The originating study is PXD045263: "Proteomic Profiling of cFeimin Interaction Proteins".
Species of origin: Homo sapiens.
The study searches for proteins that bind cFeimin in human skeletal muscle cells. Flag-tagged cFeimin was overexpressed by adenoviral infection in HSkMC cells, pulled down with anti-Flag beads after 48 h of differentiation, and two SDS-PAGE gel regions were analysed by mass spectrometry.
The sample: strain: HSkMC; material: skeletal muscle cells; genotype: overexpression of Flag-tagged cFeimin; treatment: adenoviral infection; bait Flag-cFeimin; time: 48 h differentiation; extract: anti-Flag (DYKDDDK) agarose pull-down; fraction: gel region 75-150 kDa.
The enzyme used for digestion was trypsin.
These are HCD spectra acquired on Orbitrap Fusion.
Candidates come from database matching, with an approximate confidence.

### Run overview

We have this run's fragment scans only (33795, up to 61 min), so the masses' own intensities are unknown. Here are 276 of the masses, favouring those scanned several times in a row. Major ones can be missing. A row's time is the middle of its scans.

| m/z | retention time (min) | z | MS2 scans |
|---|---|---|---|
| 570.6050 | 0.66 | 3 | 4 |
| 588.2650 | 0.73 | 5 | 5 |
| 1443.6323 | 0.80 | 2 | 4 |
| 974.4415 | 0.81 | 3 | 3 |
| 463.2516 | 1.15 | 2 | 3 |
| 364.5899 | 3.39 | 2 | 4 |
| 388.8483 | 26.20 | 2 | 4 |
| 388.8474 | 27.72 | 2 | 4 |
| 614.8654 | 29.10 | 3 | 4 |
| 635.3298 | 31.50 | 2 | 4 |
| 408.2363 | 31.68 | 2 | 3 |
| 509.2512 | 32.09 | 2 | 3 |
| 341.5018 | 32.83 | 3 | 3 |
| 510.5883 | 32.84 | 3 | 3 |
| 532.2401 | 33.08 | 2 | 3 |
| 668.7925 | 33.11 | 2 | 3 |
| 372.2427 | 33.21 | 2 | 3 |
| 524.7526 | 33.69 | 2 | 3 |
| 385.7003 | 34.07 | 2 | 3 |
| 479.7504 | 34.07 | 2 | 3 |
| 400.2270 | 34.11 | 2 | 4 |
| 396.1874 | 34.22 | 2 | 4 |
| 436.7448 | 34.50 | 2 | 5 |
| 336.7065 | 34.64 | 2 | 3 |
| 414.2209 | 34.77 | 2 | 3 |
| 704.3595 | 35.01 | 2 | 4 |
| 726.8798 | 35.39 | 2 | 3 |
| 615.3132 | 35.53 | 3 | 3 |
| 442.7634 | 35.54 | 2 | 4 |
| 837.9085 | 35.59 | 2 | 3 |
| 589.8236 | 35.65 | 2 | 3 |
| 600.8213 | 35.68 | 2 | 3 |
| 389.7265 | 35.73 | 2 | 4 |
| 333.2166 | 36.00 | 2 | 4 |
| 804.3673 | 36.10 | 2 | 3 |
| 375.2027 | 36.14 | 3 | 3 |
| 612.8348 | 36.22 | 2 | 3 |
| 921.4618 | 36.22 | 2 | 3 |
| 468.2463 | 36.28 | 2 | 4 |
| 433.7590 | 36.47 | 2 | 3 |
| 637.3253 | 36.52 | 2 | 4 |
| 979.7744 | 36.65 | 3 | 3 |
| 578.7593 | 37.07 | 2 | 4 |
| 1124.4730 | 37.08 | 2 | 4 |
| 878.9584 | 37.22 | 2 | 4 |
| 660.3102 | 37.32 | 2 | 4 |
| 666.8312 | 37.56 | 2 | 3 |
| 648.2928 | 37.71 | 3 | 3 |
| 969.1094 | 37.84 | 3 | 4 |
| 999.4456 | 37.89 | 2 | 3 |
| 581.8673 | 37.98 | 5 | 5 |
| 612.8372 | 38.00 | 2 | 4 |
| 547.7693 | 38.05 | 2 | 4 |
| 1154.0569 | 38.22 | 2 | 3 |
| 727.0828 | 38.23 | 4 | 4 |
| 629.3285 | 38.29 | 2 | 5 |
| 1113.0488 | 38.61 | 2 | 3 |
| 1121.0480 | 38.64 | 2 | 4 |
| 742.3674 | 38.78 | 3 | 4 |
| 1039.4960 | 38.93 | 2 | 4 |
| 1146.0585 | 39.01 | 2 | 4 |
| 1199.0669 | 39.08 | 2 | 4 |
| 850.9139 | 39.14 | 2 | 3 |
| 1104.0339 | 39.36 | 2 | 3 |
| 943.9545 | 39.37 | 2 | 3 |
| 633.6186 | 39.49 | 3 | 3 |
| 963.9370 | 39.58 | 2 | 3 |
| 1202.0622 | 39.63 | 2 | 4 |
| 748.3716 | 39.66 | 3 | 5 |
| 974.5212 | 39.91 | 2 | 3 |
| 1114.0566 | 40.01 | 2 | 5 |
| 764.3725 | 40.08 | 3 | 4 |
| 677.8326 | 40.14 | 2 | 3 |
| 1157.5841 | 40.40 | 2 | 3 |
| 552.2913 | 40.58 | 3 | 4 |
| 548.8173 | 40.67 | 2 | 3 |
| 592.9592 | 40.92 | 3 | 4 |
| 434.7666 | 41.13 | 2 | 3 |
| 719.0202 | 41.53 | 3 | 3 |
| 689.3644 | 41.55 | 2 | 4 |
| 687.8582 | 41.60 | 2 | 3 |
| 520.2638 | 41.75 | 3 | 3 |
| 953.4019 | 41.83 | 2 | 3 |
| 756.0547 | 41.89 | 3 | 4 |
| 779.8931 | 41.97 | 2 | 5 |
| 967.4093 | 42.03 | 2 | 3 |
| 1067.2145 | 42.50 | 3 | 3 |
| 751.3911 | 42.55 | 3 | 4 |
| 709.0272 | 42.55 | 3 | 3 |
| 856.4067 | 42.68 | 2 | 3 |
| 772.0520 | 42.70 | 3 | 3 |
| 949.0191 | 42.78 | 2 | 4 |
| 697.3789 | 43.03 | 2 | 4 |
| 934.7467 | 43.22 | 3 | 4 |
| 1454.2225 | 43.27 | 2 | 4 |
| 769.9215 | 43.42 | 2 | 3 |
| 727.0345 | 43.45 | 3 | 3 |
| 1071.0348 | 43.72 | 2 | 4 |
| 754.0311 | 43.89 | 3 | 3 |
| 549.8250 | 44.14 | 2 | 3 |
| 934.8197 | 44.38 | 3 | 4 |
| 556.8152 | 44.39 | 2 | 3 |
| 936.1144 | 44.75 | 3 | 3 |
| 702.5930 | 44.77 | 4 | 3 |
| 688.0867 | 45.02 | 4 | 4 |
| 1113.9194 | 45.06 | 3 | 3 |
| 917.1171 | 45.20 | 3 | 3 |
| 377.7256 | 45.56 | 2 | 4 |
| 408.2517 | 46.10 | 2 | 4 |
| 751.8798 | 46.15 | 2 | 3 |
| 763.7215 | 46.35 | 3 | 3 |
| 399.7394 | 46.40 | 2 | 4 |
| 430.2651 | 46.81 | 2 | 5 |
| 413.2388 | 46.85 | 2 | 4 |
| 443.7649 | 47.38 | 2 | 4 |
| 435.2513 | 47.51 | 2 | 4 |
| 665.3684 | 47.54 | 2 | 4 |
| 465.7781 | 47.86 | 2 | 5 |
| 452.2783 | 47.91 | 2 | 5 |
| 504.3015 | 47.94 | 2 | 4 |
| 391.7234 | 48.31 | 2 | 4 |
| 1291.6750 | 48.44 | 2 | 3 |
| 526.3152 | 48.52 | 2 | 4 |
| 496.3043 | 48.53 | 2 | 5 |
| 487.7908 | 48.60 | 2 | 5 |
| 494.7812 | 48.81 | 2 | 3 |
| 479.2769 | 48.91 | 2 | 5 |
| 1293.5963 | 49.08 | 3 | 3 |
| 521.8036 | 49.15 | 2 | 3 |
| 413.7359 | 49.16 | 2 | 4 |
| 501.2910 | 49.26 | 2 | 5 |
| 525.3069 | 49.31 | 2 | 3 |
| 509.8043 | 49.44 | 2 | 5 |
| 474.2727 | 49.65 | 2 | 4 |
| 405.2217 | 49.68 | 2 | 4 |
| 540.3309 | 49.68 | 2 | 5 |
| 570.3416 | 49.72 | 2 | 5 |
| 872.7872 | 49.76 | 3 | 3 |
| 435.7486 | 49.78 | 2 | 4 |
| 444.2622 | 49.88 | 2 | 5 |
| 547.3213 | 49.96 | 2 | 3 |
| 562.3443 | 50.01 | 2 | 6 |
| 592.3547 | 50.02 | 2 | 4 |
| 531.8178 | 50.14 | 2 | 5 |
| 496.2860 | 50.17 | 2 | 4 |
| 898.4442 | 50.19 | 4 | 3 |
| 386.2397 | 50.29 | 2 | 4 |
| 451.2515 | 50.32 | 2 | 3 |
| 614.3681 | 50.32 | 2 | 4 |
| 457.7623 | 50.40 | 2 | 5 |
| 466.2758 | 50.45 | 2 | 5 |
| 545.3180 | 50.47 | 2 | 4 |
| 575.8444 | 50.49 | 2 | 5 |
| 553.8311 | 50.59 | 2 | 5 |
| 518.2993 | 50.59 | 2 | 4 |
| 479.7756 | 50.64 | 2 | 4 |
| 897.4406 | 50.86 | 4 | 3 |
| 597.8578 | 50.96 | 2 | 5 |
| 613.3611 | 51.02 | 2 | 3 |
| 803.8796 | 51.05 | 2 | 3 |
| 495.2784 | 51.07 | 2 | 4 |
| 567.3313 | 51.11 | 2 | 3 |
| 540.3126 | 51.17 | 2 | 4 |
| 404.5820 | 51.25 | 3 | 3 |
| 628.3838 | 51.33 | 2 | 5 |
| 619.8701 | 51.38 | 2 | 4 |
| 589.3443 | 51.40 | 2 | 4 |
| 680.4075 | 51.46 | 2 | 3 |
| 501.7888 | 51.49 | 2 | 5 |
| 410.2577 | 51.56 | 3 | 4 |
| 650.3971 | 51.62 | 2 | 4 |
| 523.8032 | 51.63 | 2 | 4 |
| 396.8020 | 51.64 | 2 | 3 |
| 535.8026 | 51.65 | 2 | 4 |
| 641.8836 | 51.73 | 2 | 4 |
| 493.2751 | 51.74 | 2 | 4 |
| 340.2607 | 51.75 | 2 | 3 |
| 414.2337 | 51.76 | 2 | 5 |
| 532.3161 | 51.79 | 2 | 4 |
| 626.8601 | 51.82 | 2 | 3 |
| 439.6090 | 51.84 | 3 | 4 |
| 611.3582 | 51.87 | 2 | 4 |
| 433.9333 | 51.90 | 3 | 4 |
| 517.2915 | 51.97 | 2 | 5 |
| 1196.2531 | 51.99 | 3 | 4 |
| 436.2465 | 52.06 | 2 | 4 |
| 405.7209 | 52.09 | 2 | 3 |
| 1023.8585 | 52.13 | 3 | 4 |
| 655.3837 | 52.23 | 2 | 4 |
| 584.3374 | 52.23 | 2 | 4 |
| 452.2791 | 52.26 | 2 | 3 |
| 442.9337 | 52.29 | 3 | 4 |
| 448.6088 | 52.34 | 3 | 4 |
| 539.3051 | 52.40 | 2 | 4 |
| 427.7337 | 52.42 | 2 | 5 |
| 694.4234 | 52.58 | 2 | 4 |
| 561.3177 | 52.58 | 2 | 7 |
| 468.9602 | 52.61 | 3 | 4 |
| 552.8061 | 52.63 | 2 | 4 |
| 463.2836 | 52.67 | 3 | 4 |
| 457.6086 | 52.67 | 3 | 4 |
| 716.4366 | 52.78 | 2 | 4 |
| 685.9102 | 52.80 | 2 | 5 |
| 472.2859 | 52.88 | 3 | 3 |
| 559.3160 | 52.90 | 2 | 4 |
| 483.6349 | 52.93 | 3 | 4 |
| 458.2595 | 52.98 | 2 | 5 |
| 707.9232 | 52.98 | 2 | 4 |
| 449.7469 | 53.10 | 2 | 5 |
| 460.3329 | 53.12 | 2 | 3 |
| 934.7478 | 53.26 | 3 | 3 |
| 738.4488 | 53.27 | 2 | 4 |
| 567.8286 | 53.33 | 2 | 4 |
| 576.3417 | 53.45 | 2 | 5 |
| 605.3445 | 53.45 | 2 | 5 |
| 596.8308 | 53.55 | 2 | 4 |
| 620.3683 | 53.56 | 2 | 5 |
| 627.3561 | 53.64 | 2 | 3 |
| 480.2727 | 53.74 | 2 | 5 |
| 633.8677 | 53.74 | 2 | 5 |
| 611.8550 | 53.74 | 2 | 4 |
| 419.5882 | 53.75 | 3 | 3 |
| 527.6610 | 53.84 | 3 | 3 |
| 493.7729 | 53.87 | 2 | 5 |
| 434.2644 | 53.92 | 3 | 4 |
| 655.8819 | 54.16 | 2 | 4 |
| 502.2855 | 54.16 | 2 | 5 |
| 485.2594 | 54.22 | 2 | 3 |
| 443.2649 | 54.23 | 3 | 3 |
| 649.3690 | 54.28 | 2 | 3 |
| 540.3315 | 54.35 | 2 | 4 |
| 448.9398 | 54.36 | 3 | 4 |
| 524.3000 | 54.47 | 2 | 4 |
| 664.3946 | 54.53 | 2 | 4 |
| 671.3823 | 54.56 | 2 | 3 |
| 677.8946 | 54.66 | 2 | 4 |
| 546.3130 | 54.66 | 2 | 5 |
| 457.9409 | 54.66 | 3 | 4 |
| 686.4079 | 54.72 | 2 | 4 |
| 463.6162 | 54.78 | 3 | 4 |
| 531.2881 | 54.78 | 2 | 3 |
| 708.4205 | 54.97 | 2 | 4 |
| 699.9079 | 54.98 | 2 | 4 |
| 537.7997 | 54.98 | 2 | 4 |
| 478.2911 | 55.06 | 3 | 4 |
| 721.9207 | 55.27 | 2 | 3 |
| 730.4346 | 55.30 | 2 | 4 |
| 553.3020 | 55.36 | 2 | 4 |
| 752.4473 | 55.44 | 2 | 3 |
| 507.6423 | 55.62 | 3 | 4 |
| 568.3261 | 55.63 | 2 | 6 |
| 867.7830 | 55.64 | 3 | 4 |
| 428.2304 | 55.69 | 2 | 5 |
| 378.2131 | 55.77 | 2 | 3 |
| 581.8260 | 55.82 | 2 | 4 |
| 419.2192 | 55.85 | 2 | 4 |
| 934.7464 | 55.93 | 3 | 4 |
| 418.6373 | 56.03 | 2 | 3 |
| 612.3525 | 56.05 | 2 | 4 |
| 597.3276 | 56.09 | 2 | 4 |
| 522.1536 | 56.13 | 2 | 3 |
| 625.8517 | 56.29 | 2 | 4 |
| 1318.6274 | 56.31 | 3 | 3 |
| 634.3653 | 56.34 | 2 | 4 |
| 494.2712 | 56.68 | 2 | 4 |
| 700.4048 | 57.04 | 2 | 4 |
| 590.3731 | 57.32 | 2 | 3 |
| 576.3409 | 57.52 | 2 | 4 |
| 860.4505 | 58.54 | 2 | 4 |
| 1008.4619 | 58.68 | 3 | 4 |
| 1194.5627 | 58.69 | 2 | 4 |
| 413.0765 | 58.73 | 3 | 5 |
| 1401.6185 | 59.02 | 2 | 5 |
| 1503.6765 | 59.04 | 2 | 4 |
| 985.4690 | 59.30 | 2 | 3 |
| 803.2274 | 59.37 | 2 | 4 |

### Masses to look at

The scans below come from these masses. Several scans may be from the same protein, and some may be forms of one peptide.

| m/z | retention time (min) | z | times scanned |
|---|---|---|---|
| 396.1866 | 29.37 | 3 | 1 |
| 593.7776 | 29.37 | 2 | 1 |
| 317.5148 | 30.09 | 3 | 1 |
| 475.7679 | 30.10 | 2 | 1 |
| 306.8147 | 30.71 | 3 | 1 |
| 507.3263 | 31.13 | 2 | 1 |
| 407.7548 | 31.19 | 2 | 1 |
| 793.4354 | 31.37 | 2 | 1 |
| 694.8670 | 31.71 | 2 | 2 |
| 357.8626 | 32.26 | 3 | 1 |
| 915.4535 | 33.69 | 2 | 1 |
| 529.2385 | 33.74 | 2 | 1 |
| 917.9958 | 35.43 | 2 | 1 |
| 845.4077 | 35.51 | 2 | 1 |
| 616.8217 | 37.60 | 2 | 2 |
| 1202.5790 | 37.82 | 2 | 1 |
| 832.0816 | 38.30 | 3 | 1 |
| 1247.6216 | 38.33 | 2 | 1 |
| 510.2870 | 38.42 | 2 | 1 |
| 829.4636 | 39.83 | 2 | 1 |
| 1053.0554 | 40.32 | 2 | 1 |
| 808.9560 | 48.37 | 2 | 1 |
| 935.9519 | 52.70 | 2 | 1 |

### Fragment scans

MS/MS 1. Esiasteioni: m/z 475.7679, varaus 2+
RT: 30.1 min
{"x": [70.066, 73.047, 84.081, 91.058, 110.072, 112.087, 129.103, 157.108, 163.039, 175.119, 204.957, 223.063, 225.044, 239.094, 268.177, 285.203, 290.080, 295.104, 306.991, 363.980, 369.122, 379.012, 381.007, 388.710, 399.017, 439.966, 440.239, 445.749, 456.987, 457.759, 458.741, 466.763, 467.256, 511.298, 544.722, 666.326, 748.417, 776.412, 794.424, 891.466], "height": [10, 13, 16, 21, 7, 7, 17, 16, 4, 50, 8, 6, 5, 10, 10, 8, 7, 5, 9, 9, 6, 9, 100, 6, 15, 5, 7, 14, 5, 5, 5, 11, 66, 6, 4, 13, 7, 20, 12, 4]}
Plausible peptides: {"RKPEQHR": "strong"}
Protein: Ubiquitin carboxyl-terminal hydrolase 11 (USP11, P51784)
Ions assigned:
- 70.066: imm. P
- 84.081: imm. K-NH3
- 110.072: imm. H
- 112.087: imm. R-NH3
- 157.108: y1-H2O+
- 175.119: y1+
- 268.177: b2-NH3+
- 285.203: b2+
- 388.710: b6++
- 440.239: y3+
- 466.763: precursor-H2O++
- 467.256: precursor-NH3++
- 511.298: b4+
- 666.326: y5+
- 748.417: a6+
- 776.412: b6+
- 794.424: y6+

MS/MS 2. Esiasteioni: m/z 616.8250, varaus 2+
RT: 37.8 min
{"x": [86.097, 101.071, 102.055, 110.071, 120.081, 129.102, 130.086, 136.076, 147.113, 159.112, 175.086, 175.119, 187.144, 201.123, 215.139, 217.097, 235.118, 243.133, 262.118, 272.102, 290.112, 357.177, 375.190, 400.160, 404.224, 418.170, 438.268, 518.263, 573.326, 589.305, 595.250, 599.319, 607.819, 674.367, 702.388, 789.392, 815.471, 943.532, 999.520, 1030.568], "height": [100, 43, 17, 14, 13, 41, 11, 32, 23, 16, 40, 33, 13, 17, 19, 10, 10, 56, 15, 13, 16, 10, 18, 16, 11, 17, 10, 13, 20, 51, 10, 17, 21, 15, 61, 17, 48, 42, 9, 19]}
Plausible peptides: {"W(ox)SQLLANSAAR": "strong"}
Protein: Spectrin alpha chain, non-erythrocytic 1 (SPTAN1, Q13813)
Ions assigned:
- 86.097: imm. L/I
- 101.071: imm. Q
- 175.086: a1+
- 175.119: y1+
- 262.118: a2+
- 272.102: b2-H2O+
- 290.112: b2+
- 400.160: b3-H2O+
- 404.224: y4+
- 418.170: b3+
- 518.263: y5+
- 589.305: y6+
- 607.819: precursor-H2O++
- 702.388: y7+
- 815.471: y8+
- 943.532: y9+
- 1030.568: y10+

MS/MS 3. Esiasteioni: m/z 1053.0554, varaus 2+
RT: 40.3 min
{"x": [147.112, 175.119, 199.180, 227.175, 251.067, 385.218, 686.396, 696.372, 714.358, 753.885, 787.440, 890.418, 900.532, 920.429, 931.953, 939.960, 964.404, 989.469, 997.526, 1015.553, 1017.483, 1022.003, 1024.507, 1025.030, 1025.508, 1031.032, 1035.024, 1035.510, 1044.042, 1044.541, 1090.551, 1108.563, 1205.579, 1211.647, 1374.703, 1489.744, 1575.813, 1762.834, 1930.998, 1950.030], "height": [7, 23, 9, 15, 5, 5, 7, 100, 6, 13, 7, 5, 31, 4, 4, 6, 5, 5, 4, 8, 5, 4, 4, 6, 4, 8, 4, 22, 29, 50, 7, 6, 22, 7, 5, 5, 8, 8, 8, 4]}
Plausible peptides: {"LLVGSEDYGRDLTGVQNLR": "very strong"}
Protein: Spectrin alpha chain, non-erythrocytic 1 (SPTAN1, Q13813)
Ions assigned:
- 175.119: y1+
- 199.180: a2+
- 227.175: b2+
- 385.218: y3-NH3+
- 686.396: y6+
- 696.372: y12++
- 714.358: b7+
- 753.885: y13++
- 787.440: y7+
- 900.532: y8+
- 939.960: y17++
- 1015.553: y9+
- 1044.042: precursor-H2O++
- 1044.541: precursor-NH3++
- 1090.551: b10+
- 1205.579: b11+
- 1211.647: y11-NH3+
- 1374.703: y12-NH3+
- 1489.744: y13-NH3+
- 1575.813: b15+
- 1762.834: y16-NH3+
- 1930.998: b18+

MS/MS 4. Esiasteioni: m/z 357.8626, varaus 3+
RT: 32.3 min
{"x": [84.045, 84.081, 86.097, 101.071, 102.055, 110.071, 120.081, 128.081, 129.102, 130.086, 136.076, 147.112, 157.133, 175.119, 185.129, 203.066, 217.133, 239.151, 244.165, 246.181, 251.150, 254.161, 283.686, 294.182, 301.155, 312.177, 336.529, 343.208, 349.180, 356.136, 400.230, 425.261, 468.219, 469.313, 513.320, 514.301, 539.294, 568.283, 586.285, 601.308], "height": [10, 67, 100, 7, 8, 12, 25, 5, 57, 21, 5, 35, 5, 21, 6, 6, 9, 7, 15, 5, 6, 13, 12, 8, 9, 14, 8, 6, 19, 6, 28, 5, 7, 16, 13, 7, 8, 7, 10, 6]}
Plausible peptides: {"TRLM(ox)ELHR": "strong"}
Protein: Spectrin alpha chain, non-erythrocytic 1 (SPTAN1, Q13813)
Ions assigned:
- 84.045: imm. E-H2O
- 86.097: imm. L/I
- 102.055: imm. E
- 110.071: imm. H
- 175.119: y1+
- 312.177: y2+
- 336.529: precursor-CH4SO+++
- 425.261: y3+

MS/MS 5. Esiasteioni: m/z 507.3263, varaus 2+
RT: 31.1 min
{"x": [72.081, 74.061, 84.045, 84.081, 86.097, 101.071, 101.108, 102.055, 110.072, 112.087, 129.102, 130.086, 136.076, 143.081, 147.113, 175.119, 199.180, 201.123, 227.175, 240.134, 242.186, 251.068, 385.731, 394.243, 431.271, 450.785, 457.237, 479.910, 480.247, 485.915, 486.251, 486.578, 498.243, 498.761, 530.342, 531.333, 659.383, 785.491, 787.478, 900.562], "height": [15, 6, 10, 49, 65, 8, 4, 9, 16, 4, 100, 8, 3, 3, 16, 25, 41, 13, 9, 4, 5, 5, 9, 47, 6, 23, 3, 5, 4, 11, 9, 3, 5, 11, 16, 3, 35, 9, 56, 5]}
Plausible peptides: {"IIKEVQKR": "very strong"}
Protein: FACT complex subunit SPT16 (SUPT16H, Q9Y5B9)
Ions assigned:
- 72.081: imm. V
- 84.045: imm. E-H2O
- 84.081: imm. K-NH3
- 86.097: imm. L/I
- 101.071: imm. Q
- 101.108: imm. K
- 102.055: imm. E
- 112.087: imm. R-NH3
- 175.119: y1+
- 199.180: a2+
- 227.175: b2+
- 242.186: internal-IK
- 385.731: y6-NH3++
- 394.243: y6++
- 431.271: y3+
- 450.785: y7++
- 530.342: y4+
- 659.383: y5+
- 787.478: y6+
- 900.562: y7+

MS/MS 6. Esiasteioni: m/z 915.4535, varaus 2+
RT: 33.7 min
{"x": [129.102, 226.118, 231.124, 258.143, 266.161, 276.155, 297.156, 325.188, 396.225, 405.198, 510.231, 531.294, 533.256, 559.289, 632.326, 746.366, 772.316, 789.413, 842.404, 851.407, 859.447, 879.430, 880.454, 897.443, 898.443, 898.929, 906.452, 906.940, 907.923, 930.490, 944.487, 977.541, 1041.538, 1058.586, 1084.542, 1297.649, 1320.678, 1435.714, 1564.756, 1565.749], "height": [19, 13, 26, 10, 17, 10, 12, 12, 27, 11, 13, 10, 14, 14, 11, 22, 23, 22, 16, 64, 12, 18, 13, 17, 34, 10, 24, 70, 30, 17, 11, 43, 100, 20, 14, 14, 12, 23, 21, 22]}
Plausible peptides: {"KHEDFDKAINVQEEK": "very strong"}
Protein: Spectrin alpha chain, non-erythrocytic 1 (SPTAN1, Q13813)
Ions assigned:
- 129.102: y1-H2O+
- 258.143: y2-H2O+
- 266.161: b2+
- 276.155: y2+
- 405.198: y3+
- 510.231: b4+
- 533.256: y4+
- 632.326: y5+
- 746.366: y6+
- 842.404: b14++
- 851.407: y14++
- 859.447: y7+
- 906.452: precursor-H2O++
- 906.940: precursor-NH3++
- 930.490: y8+
- 1058.586: y9+
- 1084.542: b9+
- 1297.649: b11+
- 1320.678: y11+
- 1435.714: y12+
- 1564.756: y13+
- 1565.749: y13+ isotope

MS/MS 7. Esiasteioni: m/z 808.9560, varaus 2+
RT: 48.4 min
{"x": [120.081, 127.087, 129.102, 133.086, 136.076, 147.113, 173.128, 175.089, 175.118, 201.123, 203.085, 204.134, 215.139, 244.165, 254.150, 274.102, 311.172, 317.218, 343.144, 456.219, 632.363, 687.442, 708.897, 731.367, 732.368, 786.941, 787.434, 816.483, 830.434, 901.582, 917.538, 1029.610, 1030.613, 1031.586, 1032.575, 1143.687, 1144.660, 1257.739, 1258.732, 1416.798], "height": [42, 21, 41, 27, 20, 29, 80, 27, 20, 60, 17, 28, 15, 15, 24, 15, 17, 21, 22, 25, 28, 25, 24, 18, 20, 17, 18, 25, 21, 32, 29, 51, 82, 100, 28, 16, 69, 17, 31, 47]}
Plausible peptides: {"SISADIETIGEILKK": "very strong"}
Protein: Heterogeneous nuclear ribonucleoprotein K (HNRNPK, P61978)
Ions assigned:
- 129.102: y1-H2O+
- 147.113: y1+
- 173.128: a2+
- 201.123: b2+
- 274.102: internal-SAD
- 687.442: y6+
- 708.897: y13++
- 901.582: y8+
- 1030.613: y9+
- 1143.687: y10+
- 1258.732: y11+
- 1416.798: y13+

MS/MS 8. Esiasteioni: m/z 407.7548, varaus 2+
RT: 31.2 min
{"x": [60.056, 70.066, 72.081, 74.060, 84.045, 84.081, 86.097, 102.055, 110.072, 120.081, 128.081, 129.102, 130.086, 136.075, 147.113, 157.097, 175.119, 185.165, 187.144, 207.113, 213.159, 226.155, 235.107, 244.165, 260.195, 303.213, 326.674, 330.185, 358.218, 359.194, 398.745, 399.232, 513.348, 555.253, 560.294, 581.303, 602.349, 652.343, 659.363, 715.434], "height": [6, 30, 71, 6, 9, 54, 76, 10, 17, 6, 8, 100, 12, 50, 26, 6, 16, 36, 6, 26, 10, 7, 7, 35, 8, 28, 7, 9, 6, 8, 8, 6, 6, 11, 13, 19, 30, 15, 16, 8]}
Plausible peptides: {"VLTKEPK": "strong"}
Protein: Cullin-3 (CUL3, Q13618)
Ions assigned:
- 70.066: imm. P
- 72.081: imm. V
- 74.060: imm. T
- 84.045: imm. E-H2O
- 84.081: imm. K-NH3
- 86.097: imm. L/I
- 102.055: imm. E
- 129.102: y1-H2O+
- 130.086: y1-NH3+
- 147.113: y1+
- 185.165: a2+
- 213.159: b2+
- 226.155: y2-H2O+
- 244.165: y2+
- 358.218: y6++
- 359.194: internal-TKE
- 602.349: y5+
- 715.434: y6+

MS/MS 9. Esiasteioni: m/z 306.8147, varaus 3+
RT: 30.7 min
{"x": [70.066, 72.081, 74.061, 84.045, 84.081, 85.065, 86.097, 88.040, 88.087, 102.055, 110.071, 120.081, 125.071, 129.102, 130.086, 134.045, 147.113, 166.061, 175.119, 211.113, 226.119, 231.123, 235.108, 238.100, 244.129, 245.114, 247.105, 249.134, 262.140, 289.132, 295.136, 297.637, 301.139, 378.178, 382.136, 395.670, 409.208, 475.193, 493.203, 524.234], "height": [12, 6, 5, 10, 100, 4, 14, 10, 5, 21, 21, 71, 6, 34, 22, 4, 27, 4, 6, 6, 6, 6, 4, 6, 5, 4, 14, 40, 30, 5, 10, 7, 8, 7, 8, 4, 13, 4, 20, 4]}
Compared with scan 6, the neutral mass is about 911.47 Da lighter. Shifted by that mass, divided by the ion's charge: that scan's y9+ to 147.113 (y1+ here), y11+ to 409.208 (y3+ here), y12+ to 524.234 (y4+ here), y14++ to 395.670 (y6++ here).
Plausible peptides: {"KHEDFDK": "very strong"}
Protein: Spectrin alpha chain, non-erythrocytic 1 (SPTAN1, Q13813)
Ions assigned:
- 74.061: y1++
- 84.045: imm. E-H2O
- 84.081: imm. K-NH3
- 88.040: imm. D
- 102.055: imm. E
- 110.071: imm. H
- 120.081: imm. F
- 125.071: b2-NH3++
- 129.102: y1-H2O+
- 130.086: y1-NH3+
- 147.113: y1+
- 244.129: y2-H2O+
- 245.114: y2-NH3+
- 247.105: b4-NH3++
- 249.134: b2-NH3+
- 262.140: y2+
- 301.139: precursor-NH3+++
- 378.178: b3-NH3+
- 382.136: internal-HED
- 395.670: y6++
- 409.208: y3+
- 493.203: b4-NH3+
- 524.234: y4+

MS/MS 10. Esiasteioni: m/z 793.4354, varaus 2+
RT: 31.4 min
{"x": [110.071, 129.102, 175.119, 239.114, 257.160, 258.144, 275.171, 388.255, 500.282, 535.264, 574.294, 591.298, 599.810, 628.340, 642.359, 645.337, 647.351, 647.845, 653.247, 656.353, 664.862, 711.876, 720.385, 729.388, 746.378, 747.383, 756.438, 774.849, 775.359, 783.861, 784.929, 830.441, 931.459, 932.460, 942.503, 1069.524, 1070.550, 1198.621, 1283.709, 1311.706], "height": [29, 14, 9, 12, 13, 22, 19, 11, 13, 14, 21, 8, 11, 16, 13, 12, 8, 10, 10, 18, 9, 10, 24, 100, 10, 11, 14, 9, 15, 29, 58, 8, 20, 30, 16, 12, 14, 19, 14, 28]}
Plausible peptides: {"RLTEQKGEQQIQK": "very strong"}
Protein: FACT complex subunit SPT16 (SUPT16H, Q9Y5B9)
Ions assigned:
- 129.102: y1-H2O+
- 257.160: y2-H2O+
- 258.144: y2-NH3+
- 275.171: y2+
- 388.255: y3+
- 500.282: b4+
- 591.298: b10-NH3++
- 599.810: b10++
- 628.340: b5+
- 647.351: b11-H2O++
- 647.845: b11-NH3++
- 656.353: b11++
- 711.876: b12-NH3++
- 720.385: b12++
- 756.438: b6+
- 784.929: precursor-NH3++
- 830.441: y7+
- 942.503: b8+
- 1070.550: b9+
- 1198.621: b10+
- 1283.709: a11+
- 1311.706: b11+

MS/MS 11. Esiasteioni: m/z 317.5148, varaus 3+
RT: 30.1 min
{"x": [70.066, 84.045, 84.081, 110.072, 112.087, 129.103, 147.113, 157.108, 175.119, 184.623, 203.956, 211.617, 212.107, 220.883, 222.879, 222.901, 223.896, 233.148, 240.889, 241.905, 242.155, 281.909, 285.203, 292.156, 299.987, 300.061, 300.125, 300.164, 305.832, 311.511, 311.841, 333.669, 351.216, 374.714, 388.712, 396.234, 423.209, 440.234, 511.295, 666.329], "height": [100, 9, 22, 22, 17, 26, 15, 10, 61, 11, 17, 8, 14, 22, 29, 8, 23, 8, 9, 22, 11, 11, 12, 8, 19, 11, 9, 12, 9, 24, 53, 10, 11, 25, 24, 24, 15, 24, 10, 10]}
Same neutral mass as scan 1, in a different charge state and at about the same time. Shared peaks include that scan's b2+, b4+, b6++, y1+, y3+ and y5+.
Plausible peptides: {"RKPEQHR": "moderate"}
Protein: Ubiquitin carboxyl-terminal hydrolase 11 (USP11, P51784), if the peptide is right
Ions assigned:
- 70.066: imm. P
- 84.045: imm. E-H2O
- 84.081: imm. K-NH3
- 110.072: imm. H
- 112.087: imm. R-NH3
- 157.108: y1-H2O+
- 175.119: y1+
- 212.107: y3-NH3++
- 285.203: b2+
- 311.511: precursor-H2O+++
- 311.841: precursor-NH3+++
- 333.669: y5++
- 388.712: b6++
- 423.209: y3-NH3+
- 440.234: y3+
- 511.295: b4+
- 666.329: y5+

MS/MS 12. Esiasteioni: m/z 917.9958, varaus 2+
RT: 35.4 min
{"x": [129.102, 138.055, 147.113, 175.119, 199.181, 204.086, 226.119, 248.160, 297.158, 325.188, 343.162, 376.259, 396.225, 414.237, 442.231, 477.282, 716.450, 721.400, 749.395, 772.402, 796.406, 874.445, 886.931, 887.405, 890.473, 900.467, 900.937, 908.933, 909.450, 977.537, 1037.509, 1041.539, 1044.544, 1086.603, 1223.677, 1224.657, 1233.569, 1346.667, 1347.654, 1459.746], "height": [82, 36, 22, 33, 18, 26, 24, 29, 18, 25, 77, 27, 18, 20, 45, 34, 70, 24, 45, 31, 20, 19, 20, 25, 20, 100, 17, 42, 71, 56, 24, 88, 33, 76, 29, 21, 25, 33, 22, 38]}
Plausible peptides: {"LIQEQHPEEELIKTK": "very strong"}
Protein: Spectrin alpha chain, non-erythrocytic 1 (SPTAN1, Q13813)
Ions assigned:
- 129.102: y1-H2O+
- 147.113: y1+
- 199.181: a2+
- 248.160: y2+
- 376.259: y3+
- 721.400: a6+
- 749.395: b6+
- 796.406: y13-NH3++
- 1086.603: y9+
- 1223.677: y10+
- 1233.569: b10+
- 1346.667: b11+
- 1459.746: b12+

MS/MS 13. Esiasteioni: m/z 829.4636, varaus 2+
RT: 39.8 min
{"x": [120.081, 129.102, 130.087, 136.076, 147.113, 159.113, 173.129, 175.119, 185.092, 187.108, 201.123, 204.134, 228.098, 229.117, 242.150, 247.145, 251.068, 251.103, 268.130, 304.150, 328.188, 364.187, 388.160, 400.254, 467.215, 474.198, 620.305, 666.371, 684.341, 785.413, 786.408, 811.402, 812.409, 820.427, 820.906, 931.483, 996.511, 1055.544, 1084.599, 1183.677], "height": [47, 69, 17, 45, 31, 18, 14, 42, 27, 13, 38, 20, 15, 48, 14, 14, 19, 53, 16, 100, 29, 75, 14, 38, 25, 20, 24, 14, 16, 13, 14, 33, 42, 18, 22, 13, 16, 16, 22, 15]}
Plausible peptides: {"EVVFVEDVKNVPVGK": "very strong"}
Protein: E3 ubiquitin-protein ligase UBR5 (UBR5, O95071)
Ions assigned:
- 120.081: imm. F
- 129.102: y1-H2O+
- 130.087: y1-NH3+
- 147.113: y1+
- 187.108: y2-NH3+
- 201.123: a2+
- 204.134: y2+
- 229.117: b2+
- 328.188: b3+
- 400.254: y4+
- 1084.599: y10+
- 1183.677: y11+

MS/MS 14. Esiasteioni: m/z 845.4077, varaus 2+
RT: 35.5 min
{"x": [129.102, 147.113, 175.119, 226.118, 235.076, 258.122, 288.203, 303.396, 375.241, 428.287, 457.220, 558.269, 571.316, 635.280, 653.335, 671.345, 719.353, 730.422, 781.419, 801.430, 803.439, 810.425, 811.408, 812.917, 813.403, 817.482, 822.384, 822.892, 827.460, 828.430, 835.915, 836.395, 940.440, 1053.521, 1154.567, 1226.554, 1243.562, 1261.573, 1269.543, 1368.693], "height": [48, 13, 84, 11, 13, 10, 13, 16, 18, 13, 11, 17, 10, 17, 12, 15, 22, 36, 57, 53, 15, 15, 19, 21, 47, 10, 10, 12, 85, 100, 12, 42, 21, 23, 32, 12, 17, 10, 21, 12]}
Plausible peptides: {"M(ox)SSTLTLTKDEYER": "strong"}
Ions assigned:
- 175.119: y1+
- 235.076: b2+
- 813.403: precursor-CH4SO++
- 836.395: precursor-H2O++
- 940.440: y7+
- 1053.521: y8+
- 1154.567: y9+
- 1368.693: y11+

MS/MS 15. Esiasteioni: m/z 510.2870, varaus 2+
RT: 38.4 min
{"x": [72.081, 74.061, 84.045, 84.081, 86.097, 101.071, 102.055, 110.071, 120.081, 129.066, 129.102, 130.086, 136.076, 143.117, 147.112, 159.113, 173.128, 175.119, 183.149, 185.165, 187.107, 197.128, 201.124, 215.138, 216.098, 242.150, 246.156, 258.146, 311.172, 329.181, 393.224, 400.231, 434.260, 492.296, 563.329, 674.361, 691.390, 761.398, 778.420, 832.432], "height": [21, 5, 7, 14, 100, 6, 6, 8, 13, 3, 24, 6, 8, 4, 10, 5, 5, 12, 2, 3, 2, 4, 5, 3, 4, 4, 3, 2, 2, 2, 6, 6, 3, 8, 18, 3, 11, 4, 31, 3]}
Plausible peptides: {"AGISQAVFAR": "very strong"}
Protein: DNA-binding protein SATB1 (SATB1, Q01826)
Ions assigned:
- 72.081: imm. V
- 84.045: imm. Q-NH3
- 86.097: imm. L/I
- 101.071: a2+
- 120.081: imm. F
- 129.066: b2+
- 173.128: internal-IS-CO
- 175.119: y1+
- 201.124: internal-IS
- 216.098: internal-SQ
- 242.150: b3+
- 246.156: y2+
- 258.146: internal-GIS
- 311.172: b4-H2O+
- 329.181: b4+
- 393.224: y3+
- 492.296: y4+
- 563.329: y5+
- 674.361: y6-NH3+
- 691.390: y6+
- 761.398: y7-NH3+
- 778.420: y7+

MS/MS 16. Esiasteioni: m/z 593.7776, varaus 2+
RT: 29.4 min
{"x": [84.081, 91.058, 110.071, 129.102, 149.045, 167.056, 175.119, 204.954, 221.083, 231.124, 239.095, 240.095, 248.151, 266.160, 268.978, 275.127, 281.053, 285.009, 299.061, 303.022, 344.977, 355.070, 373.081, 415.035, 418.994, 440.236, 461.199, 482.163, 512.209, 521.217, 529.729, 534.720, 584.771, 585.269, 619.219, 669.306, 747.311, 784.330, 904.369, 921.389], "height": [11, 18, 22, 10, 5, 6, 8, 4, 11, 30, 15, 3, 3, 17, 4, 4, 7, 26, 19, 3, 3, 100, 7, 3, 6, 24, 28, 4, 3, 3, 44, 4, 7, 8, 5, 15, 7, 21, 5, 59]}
Plausible peptides: {"KHHDNDHQR": "very strong"}
Protein: Transducin-like enhancer protein 4 (TLE4, Q04727)
Ions assigned:
- 84.081: imm. K-NH3
- 110.071: imm. H
- 175.119: y1+
- 248.151: b2-H2O+
- 266.160: b2+
- 275.127: internal-HH
- 440.236: y3+
- 461.199: y7++
- 482.163: internal-HDND
- 521.217: y8-NH3++
- 529.729: y8++
- 584.771: precursor-H2O++
- 585.269: precursor-NH3++
- 669.306: y5+
- 747.311: b6+
- 784.330: y6+
- 904.369: y7-NH3+
- 921.389: y7+

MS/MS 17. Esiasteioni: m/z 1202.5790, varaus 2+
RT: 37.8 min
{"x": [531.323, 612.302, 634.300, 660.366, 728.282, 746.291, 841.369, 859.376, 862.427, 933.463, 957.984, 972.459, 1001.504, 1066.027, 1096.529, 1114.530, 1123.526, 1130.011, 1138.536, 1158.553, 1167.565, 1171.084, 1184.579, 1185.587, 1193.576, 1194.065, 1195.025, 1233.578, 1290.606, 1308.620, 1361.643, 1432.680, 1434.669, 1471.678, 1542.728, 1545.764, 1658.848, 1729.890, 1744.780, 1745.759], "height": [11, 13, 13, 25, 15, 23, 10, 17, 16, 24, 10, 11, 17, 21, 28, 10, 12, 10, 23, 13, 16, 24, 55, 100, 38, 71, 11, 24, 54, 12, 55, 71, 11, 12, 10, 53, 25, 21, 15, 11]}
Plausible peptides: {"SADESGQALLAAGHYASDEVREK": "very strong"}
Protein: Spectrin alpha chain, non-erythrocytic 1 (SPTAN1, Q13813)
Ions assigned:
- 531.323: y4+
- 660.366: y5+
- 728.282: b8-H2O+
- 746.291: b8+
- 841.369: b9-H2O+
- 859.376: b9+
- 862.427: y7+
- 933.463: y8+
- 957.984: y18++
- 972.459: b10+
- 1001.504: y19++
- 1066.027: y20++
- 1096.529: y9+
- 1114.530: b12+
- 1123.526: y21++
- 1193.576: precursor-H2O++
- 1194.065: precursor-NH3++
- 1233.578: y10+
- 1290.606: y11+
- 1308.620: b14+
- 1361.643: y12+
- 1432.680: y13+
- 1471.678: b15+
- 1542.728: b16+
- 1545.764: y14+
- 1658.848: y15+
- 1729.890: y16+
- 1744.780: b18+

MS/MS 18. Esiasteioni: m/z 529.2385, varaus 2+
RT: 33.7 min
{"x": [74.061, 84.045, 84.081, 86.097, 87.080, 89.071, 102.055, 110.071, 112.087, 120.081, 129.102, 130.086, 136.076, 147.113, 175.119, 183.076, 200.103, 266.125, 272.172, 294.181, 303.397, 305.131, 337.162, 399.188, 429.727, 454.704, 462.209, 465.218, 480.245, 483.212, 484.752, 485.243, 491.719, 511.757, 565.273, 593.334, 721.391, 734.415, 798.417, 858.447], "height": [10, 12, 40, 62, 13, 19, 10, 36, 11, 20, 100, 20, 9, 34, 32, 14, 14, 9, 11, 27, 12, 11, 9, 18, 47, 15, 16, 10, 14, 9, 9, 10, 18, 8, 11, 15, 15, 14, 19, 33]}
Plausible peptides: unknown
Part of the spectrum fits: AQHQLGEFK, charge 2, m/z 529.27; its peaks: y1+ 147.113, b2+ 200.103, y2+ 294.181, b3+ 337.162, b4+ 465.218, y4+ 480.245, y5+ 593.334, y6+ 721.391, y7+ 858.447

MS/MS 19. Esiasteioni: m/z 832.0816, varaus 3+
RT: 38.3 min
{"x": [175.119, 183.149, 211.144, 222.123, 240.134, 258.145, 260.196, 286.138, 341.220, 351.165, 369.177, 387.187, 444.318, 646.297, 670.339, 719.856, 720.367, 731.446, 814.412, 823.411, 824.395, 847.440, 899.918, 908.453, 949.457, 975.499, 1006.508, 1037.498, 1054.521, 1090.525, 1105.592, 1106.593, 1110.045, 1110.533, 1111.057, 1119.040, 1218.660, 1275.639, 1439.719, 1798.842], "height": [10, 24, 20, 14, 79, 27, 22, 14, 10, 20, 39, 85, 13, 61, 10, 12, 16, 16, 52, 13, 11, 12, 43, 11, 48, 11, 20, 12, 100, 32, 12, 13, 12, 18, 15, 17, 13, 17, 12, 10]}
Plausible peptides: {"EKEPIVGSTDYGKDEDSAEALLK": "strong"}
Protein: Spectrin alpha chain, non-erythrocytic 1 (SPTAN1, Q13813)
Ions assigned:
- 183.149: internal-PI-CO
- 211.144: internal-PI
- 240.134: b2-H2O+
- 258.145: b2+
- 260.196: y2+
- 369.177: b3-H2O+
- 387.187: b3+
- 444.318: y4+
- 719.856: y13++
- 823.411: b8-NH3+
- 899.918: y17++
- 949.457: y18++
- 975.499: y9+
- 1054.521: y20++
- 1090.525: y10+
- 1110.045: y21-H2O++
- 1110.533: y21-NH3++
- 1119.040: y21++
- 1275.639: y12+
- 1798.842: y17+

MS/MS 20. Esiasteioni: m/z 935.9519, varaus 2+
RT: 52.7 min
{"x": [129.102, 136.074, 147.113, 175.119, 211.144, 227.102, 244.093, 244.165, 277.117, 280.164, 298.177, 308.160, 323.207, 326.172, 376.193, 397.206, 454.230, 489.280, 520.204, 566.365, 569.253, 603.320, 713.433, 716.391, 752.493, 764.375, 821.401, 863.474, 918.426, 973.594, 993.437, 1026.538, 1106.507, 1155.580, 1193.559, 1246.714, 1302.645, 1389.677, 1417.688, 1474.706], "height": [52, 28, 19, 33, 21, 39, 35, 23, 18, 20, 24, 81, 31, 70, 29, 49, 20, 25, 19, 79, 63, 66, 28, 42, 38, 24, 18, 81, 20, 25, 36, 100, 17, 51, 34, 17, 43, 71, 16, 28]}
Plausible peptides: {"(pyro)-QTIAGDFEYFLNLNSR": "very strong"}
Protein: Cullin-3 (CUL3, Q13618)
Ions assigned:
- 136.074: imm. Y
- 175.119: y1+
- 244.093: internal-AGD
- 277.117: internal-FE
- 298.177: a3+
- 308.160: b3-H2O+
- 326.172: b3+
- 376.193: y3+
- 397.206: b4+
- 454.230: b5+
- 489.280: y4+
- 569.253: b6+
- 603.320: y5+
- 764.375: y13-H2O++
- 821.401: y14-NH3++
- 863.474: y7+
- 1026.538: y8+
- 1155.580: y9+
- 1302.645: y10+
- 1417.688: y11+
- 1474.706: y12+

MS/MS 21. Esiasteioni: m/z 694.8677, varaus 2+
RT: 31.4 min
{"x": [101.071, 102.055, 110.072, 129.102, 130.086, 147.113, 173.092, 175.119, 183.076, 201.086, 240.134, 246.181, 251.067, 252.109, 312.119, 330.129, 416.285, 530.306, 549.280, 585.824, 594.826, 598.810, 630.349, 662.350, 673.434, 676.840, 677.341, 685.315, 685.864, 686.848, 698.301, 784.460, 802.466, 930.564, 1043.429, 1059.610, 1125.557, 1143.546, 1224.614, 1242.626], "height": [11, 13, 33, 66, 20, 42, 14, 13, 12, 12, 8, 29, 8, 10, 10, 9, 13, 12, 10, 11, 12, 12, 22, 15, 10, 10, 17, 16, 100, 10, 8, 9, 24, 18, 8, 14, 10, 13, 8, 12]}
Plausible peptides: {"EAEEKEKEGIVK": "very strong"}
Protein: FACT complex subunit SPT16 (SUPT16H, Q9Y5B9)
Ions assigned:
- 102.055: a1+
- 129.102: y1-H2O+
- 130.086: y1-NH3+
- 147.113: y1+
- 173.092: a2+
- 183.076: b2-H2O+
- 201.086: b2+
- 246.181: y2+
- 312.119: b3-H2O+
- 330.129: b3+
- 416.285: y4+
- 530.306: y9++
- 585.824: y10-H2O++
- 594.826: y10++
- 630.349: y11++
- 673.434: y6+
- 685.864: precursor-H2O++
- 698.301: b6-H2O+
- 784.460: y7-H2O+
- 802.466: y7+
- 930.564: y8+
- 1059.610: y9+
- 1125.557: b10-H2O+
- 1143.546: b10+
- 1224.614: b11-H2O+
- 1242.626: b11+

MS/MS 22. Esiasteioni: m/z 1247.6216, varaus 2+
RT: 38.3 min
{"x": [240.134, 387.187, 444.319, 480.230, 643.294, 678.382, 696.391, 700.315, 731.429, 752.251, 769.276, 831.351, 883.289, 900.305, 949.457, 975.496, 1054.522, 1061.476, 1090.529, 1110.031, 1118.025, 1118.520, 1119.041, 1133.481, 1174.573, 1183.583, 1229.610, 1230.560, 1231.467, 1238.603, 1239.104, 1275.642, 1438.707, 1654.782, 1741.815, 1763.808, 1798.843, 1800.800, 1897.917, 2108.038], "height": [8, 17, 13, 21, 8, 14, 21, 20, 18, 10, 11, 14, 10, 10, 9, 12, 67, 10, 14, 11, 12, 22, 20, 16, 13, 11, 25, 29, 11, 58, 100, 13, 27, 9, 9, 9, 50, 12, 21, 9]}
The same neutral mass as scan 19, in a different charge state and at about the same time. Recurring here: that scan's y4+, y9+, y10+, y12+, y17+, y18++, y20++ and y21++.
Plausible peptides: {"EKEPIVGSTDYGKDEDSAEALLK": "very strong"}
Protein: Spectrin alpha chain, non-erythrocytic 1 (SPTAN1, Q13813)
Ions assigned:
- 240.134: b2-H2O+
- 387.187: b3+
- 444.319: y4+
- 678.382: b6-H2O+
- 696.391: b6+
- 731.429: y7+
- 949.457: y18++
- 975.496: y9+
- 1054.522: y20++
- 1061.476: b20++
- 1090.529: y10+
- 1110.031: y21-H2O++
- 1118.025: b21++
- 1118.520: b21++ isotope
- 1119.041: y21++
- 1174.573: b22++
- 1238.603: precursor-H2O++
- 1239.104: precursor-NH3++
- 1275.642: y12+
- 1438.707: y13+
- 1654.782: y15+
- 1741.815: y16+
- 1763.808: b16+
- 1798.843: y17+
- 1897.917: y18+
- 2108.038: y20+

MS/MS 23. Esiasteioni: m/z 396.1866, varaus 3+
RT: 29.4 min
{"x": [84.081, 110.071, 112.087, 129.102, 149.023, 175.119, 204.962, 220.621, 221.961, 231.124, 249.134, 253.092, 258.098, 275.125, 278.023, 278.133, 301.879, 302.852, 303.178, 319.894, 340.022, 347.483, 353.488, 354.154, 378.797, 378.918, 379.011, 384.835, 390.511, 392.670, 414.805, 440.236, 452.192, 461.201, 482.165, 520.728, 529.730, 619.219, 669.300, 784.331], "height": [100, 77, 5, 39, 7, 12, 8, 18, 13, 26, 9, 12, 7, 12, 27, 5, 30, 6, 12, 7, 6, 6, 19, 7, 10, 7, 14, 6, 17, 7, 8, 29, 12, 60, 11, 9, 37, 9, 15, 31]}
Same neutral mass as scan 16, at another charge and at about the same time. Recurring here: scan 16's y1+, y3+, y5+, y6+, y7++ and y8++.
Plausible peptides: {"KHHDNDHQR": "very strong"}
Protein: Transducin-like enhancer protein 4 (TLE4, Q04727)
Ions assigned:
- 84.081: imm. K-NH3
- 110.071: imm. H
- 112.087: imm. R-NH3
- 175.119: y1+
- 220.621: y3++
- 249.134: b2-NH3+
- 253.092: internal-HD
- 275.125: internal-HH
- 278.133: y4++
- 303.178: y2+
- 353.488: y8+++
- 390.511: precursor-NH3+++
- 392.670: y6++
- 440.236: y3+
- 452.192: y7-H2O++
- 461.201: y7++
- 482.165: internal-HDND
- 520.728: y8-H2O++
- 529.730: y8++
- 669.300: y5+
- 784.331: y6+

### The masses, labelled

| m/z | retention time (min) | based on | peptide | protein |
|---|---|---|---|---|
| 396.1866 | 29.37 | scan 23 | KHHDNDHQR | TLE4 |
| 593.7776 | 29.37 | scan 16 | KHHDNDHQR | TLE4 |
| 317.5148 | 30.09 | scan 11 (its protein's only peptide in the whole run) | RKPEQHR (uncertain) | USP11, if the peptide is right (rests on one peptide) |
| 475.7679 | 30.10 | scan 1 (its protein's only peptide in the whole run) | RKPEQHR | USP11 (rests on one peptide) |
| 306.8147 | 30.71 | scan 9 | KHEDFDK | SPTAN1 |
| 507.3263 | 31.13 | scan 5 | IIKEVQKR | SUPT16H |
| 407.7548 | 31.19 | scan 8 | VLTKEPK | CUL3 |
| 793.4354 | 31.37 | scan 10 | RLTEQKGEQQIQK | SUPT16H |
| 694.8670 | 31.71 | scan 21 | EAEEKEKEGIVK | SUPT16H |
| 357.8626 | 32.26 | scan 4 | TRLM(ox)ELHR | SPTAN1 |
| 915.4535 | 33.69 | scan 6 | KHEDFDKAINVQEEK | SPTAN1 |
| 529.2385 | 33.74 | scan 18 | unassigned | - |
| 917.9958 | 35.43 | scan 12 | LIQEQHPEEELIKTK | SPTAN1 |
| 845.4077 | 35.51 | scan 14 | M(ox)SSTLTLTKDEYER | - |
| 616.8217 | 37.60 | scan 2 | W(ox)SQLLANSAAR | SPTAN1 |
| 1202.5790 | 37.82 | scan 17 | SADESGQALLAAGHYASDEVREK | SPTAN1 |
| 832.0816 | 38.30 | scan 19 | EKEPIVGSTDYGKDEDSAEALLK | SPTAN1 |
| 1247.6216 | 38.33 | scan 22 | EKEPIVGSTDYGKDEDSAEALLK | SPTAN1 |
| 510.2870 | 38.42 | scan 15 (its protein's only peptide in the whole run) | AGISQAVFAR | SATB1 (rests on one peptide) |
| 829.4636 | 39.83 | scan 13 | EVVFVEDVKNVPVGK | UBR5 |
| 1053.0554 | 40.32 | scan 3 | LLVGSEDYGRDLTGVQNLR | SPTAN1 |
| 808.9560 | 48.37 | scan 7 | SISADIETIGEILKK | HNRNPK |
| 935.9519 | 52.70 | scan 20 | (pyro)-QTIAGDFEYFLNLNSR | CUL3 |

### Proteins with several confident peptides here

- Scans 2, 3, 4, 6, 9, 12, 17, 19 and 22: 8 peptides of Spectrin alpha chain, non-erythrocytic 1 (SPTAN1, Q13813). These scans cover residues 122-129, 215-229, 419-441, 908-930, 1486-1500, 1785-1803 and 2065-2075 of its 2472 residues.
- Scans 5, 10 and 21: 3 peptides of FACT complex subunit SPT16 (SUPT16H, Q9Y5B9). These scans cover residues 492-504, 624-631 and 636-647 of its 1047 residues.
- Scans 8 and 20: 2 peptides of Cullin-3 (CUL3, Q13618). These scans cover residues 368-383 and 643-649 of its 768 residues.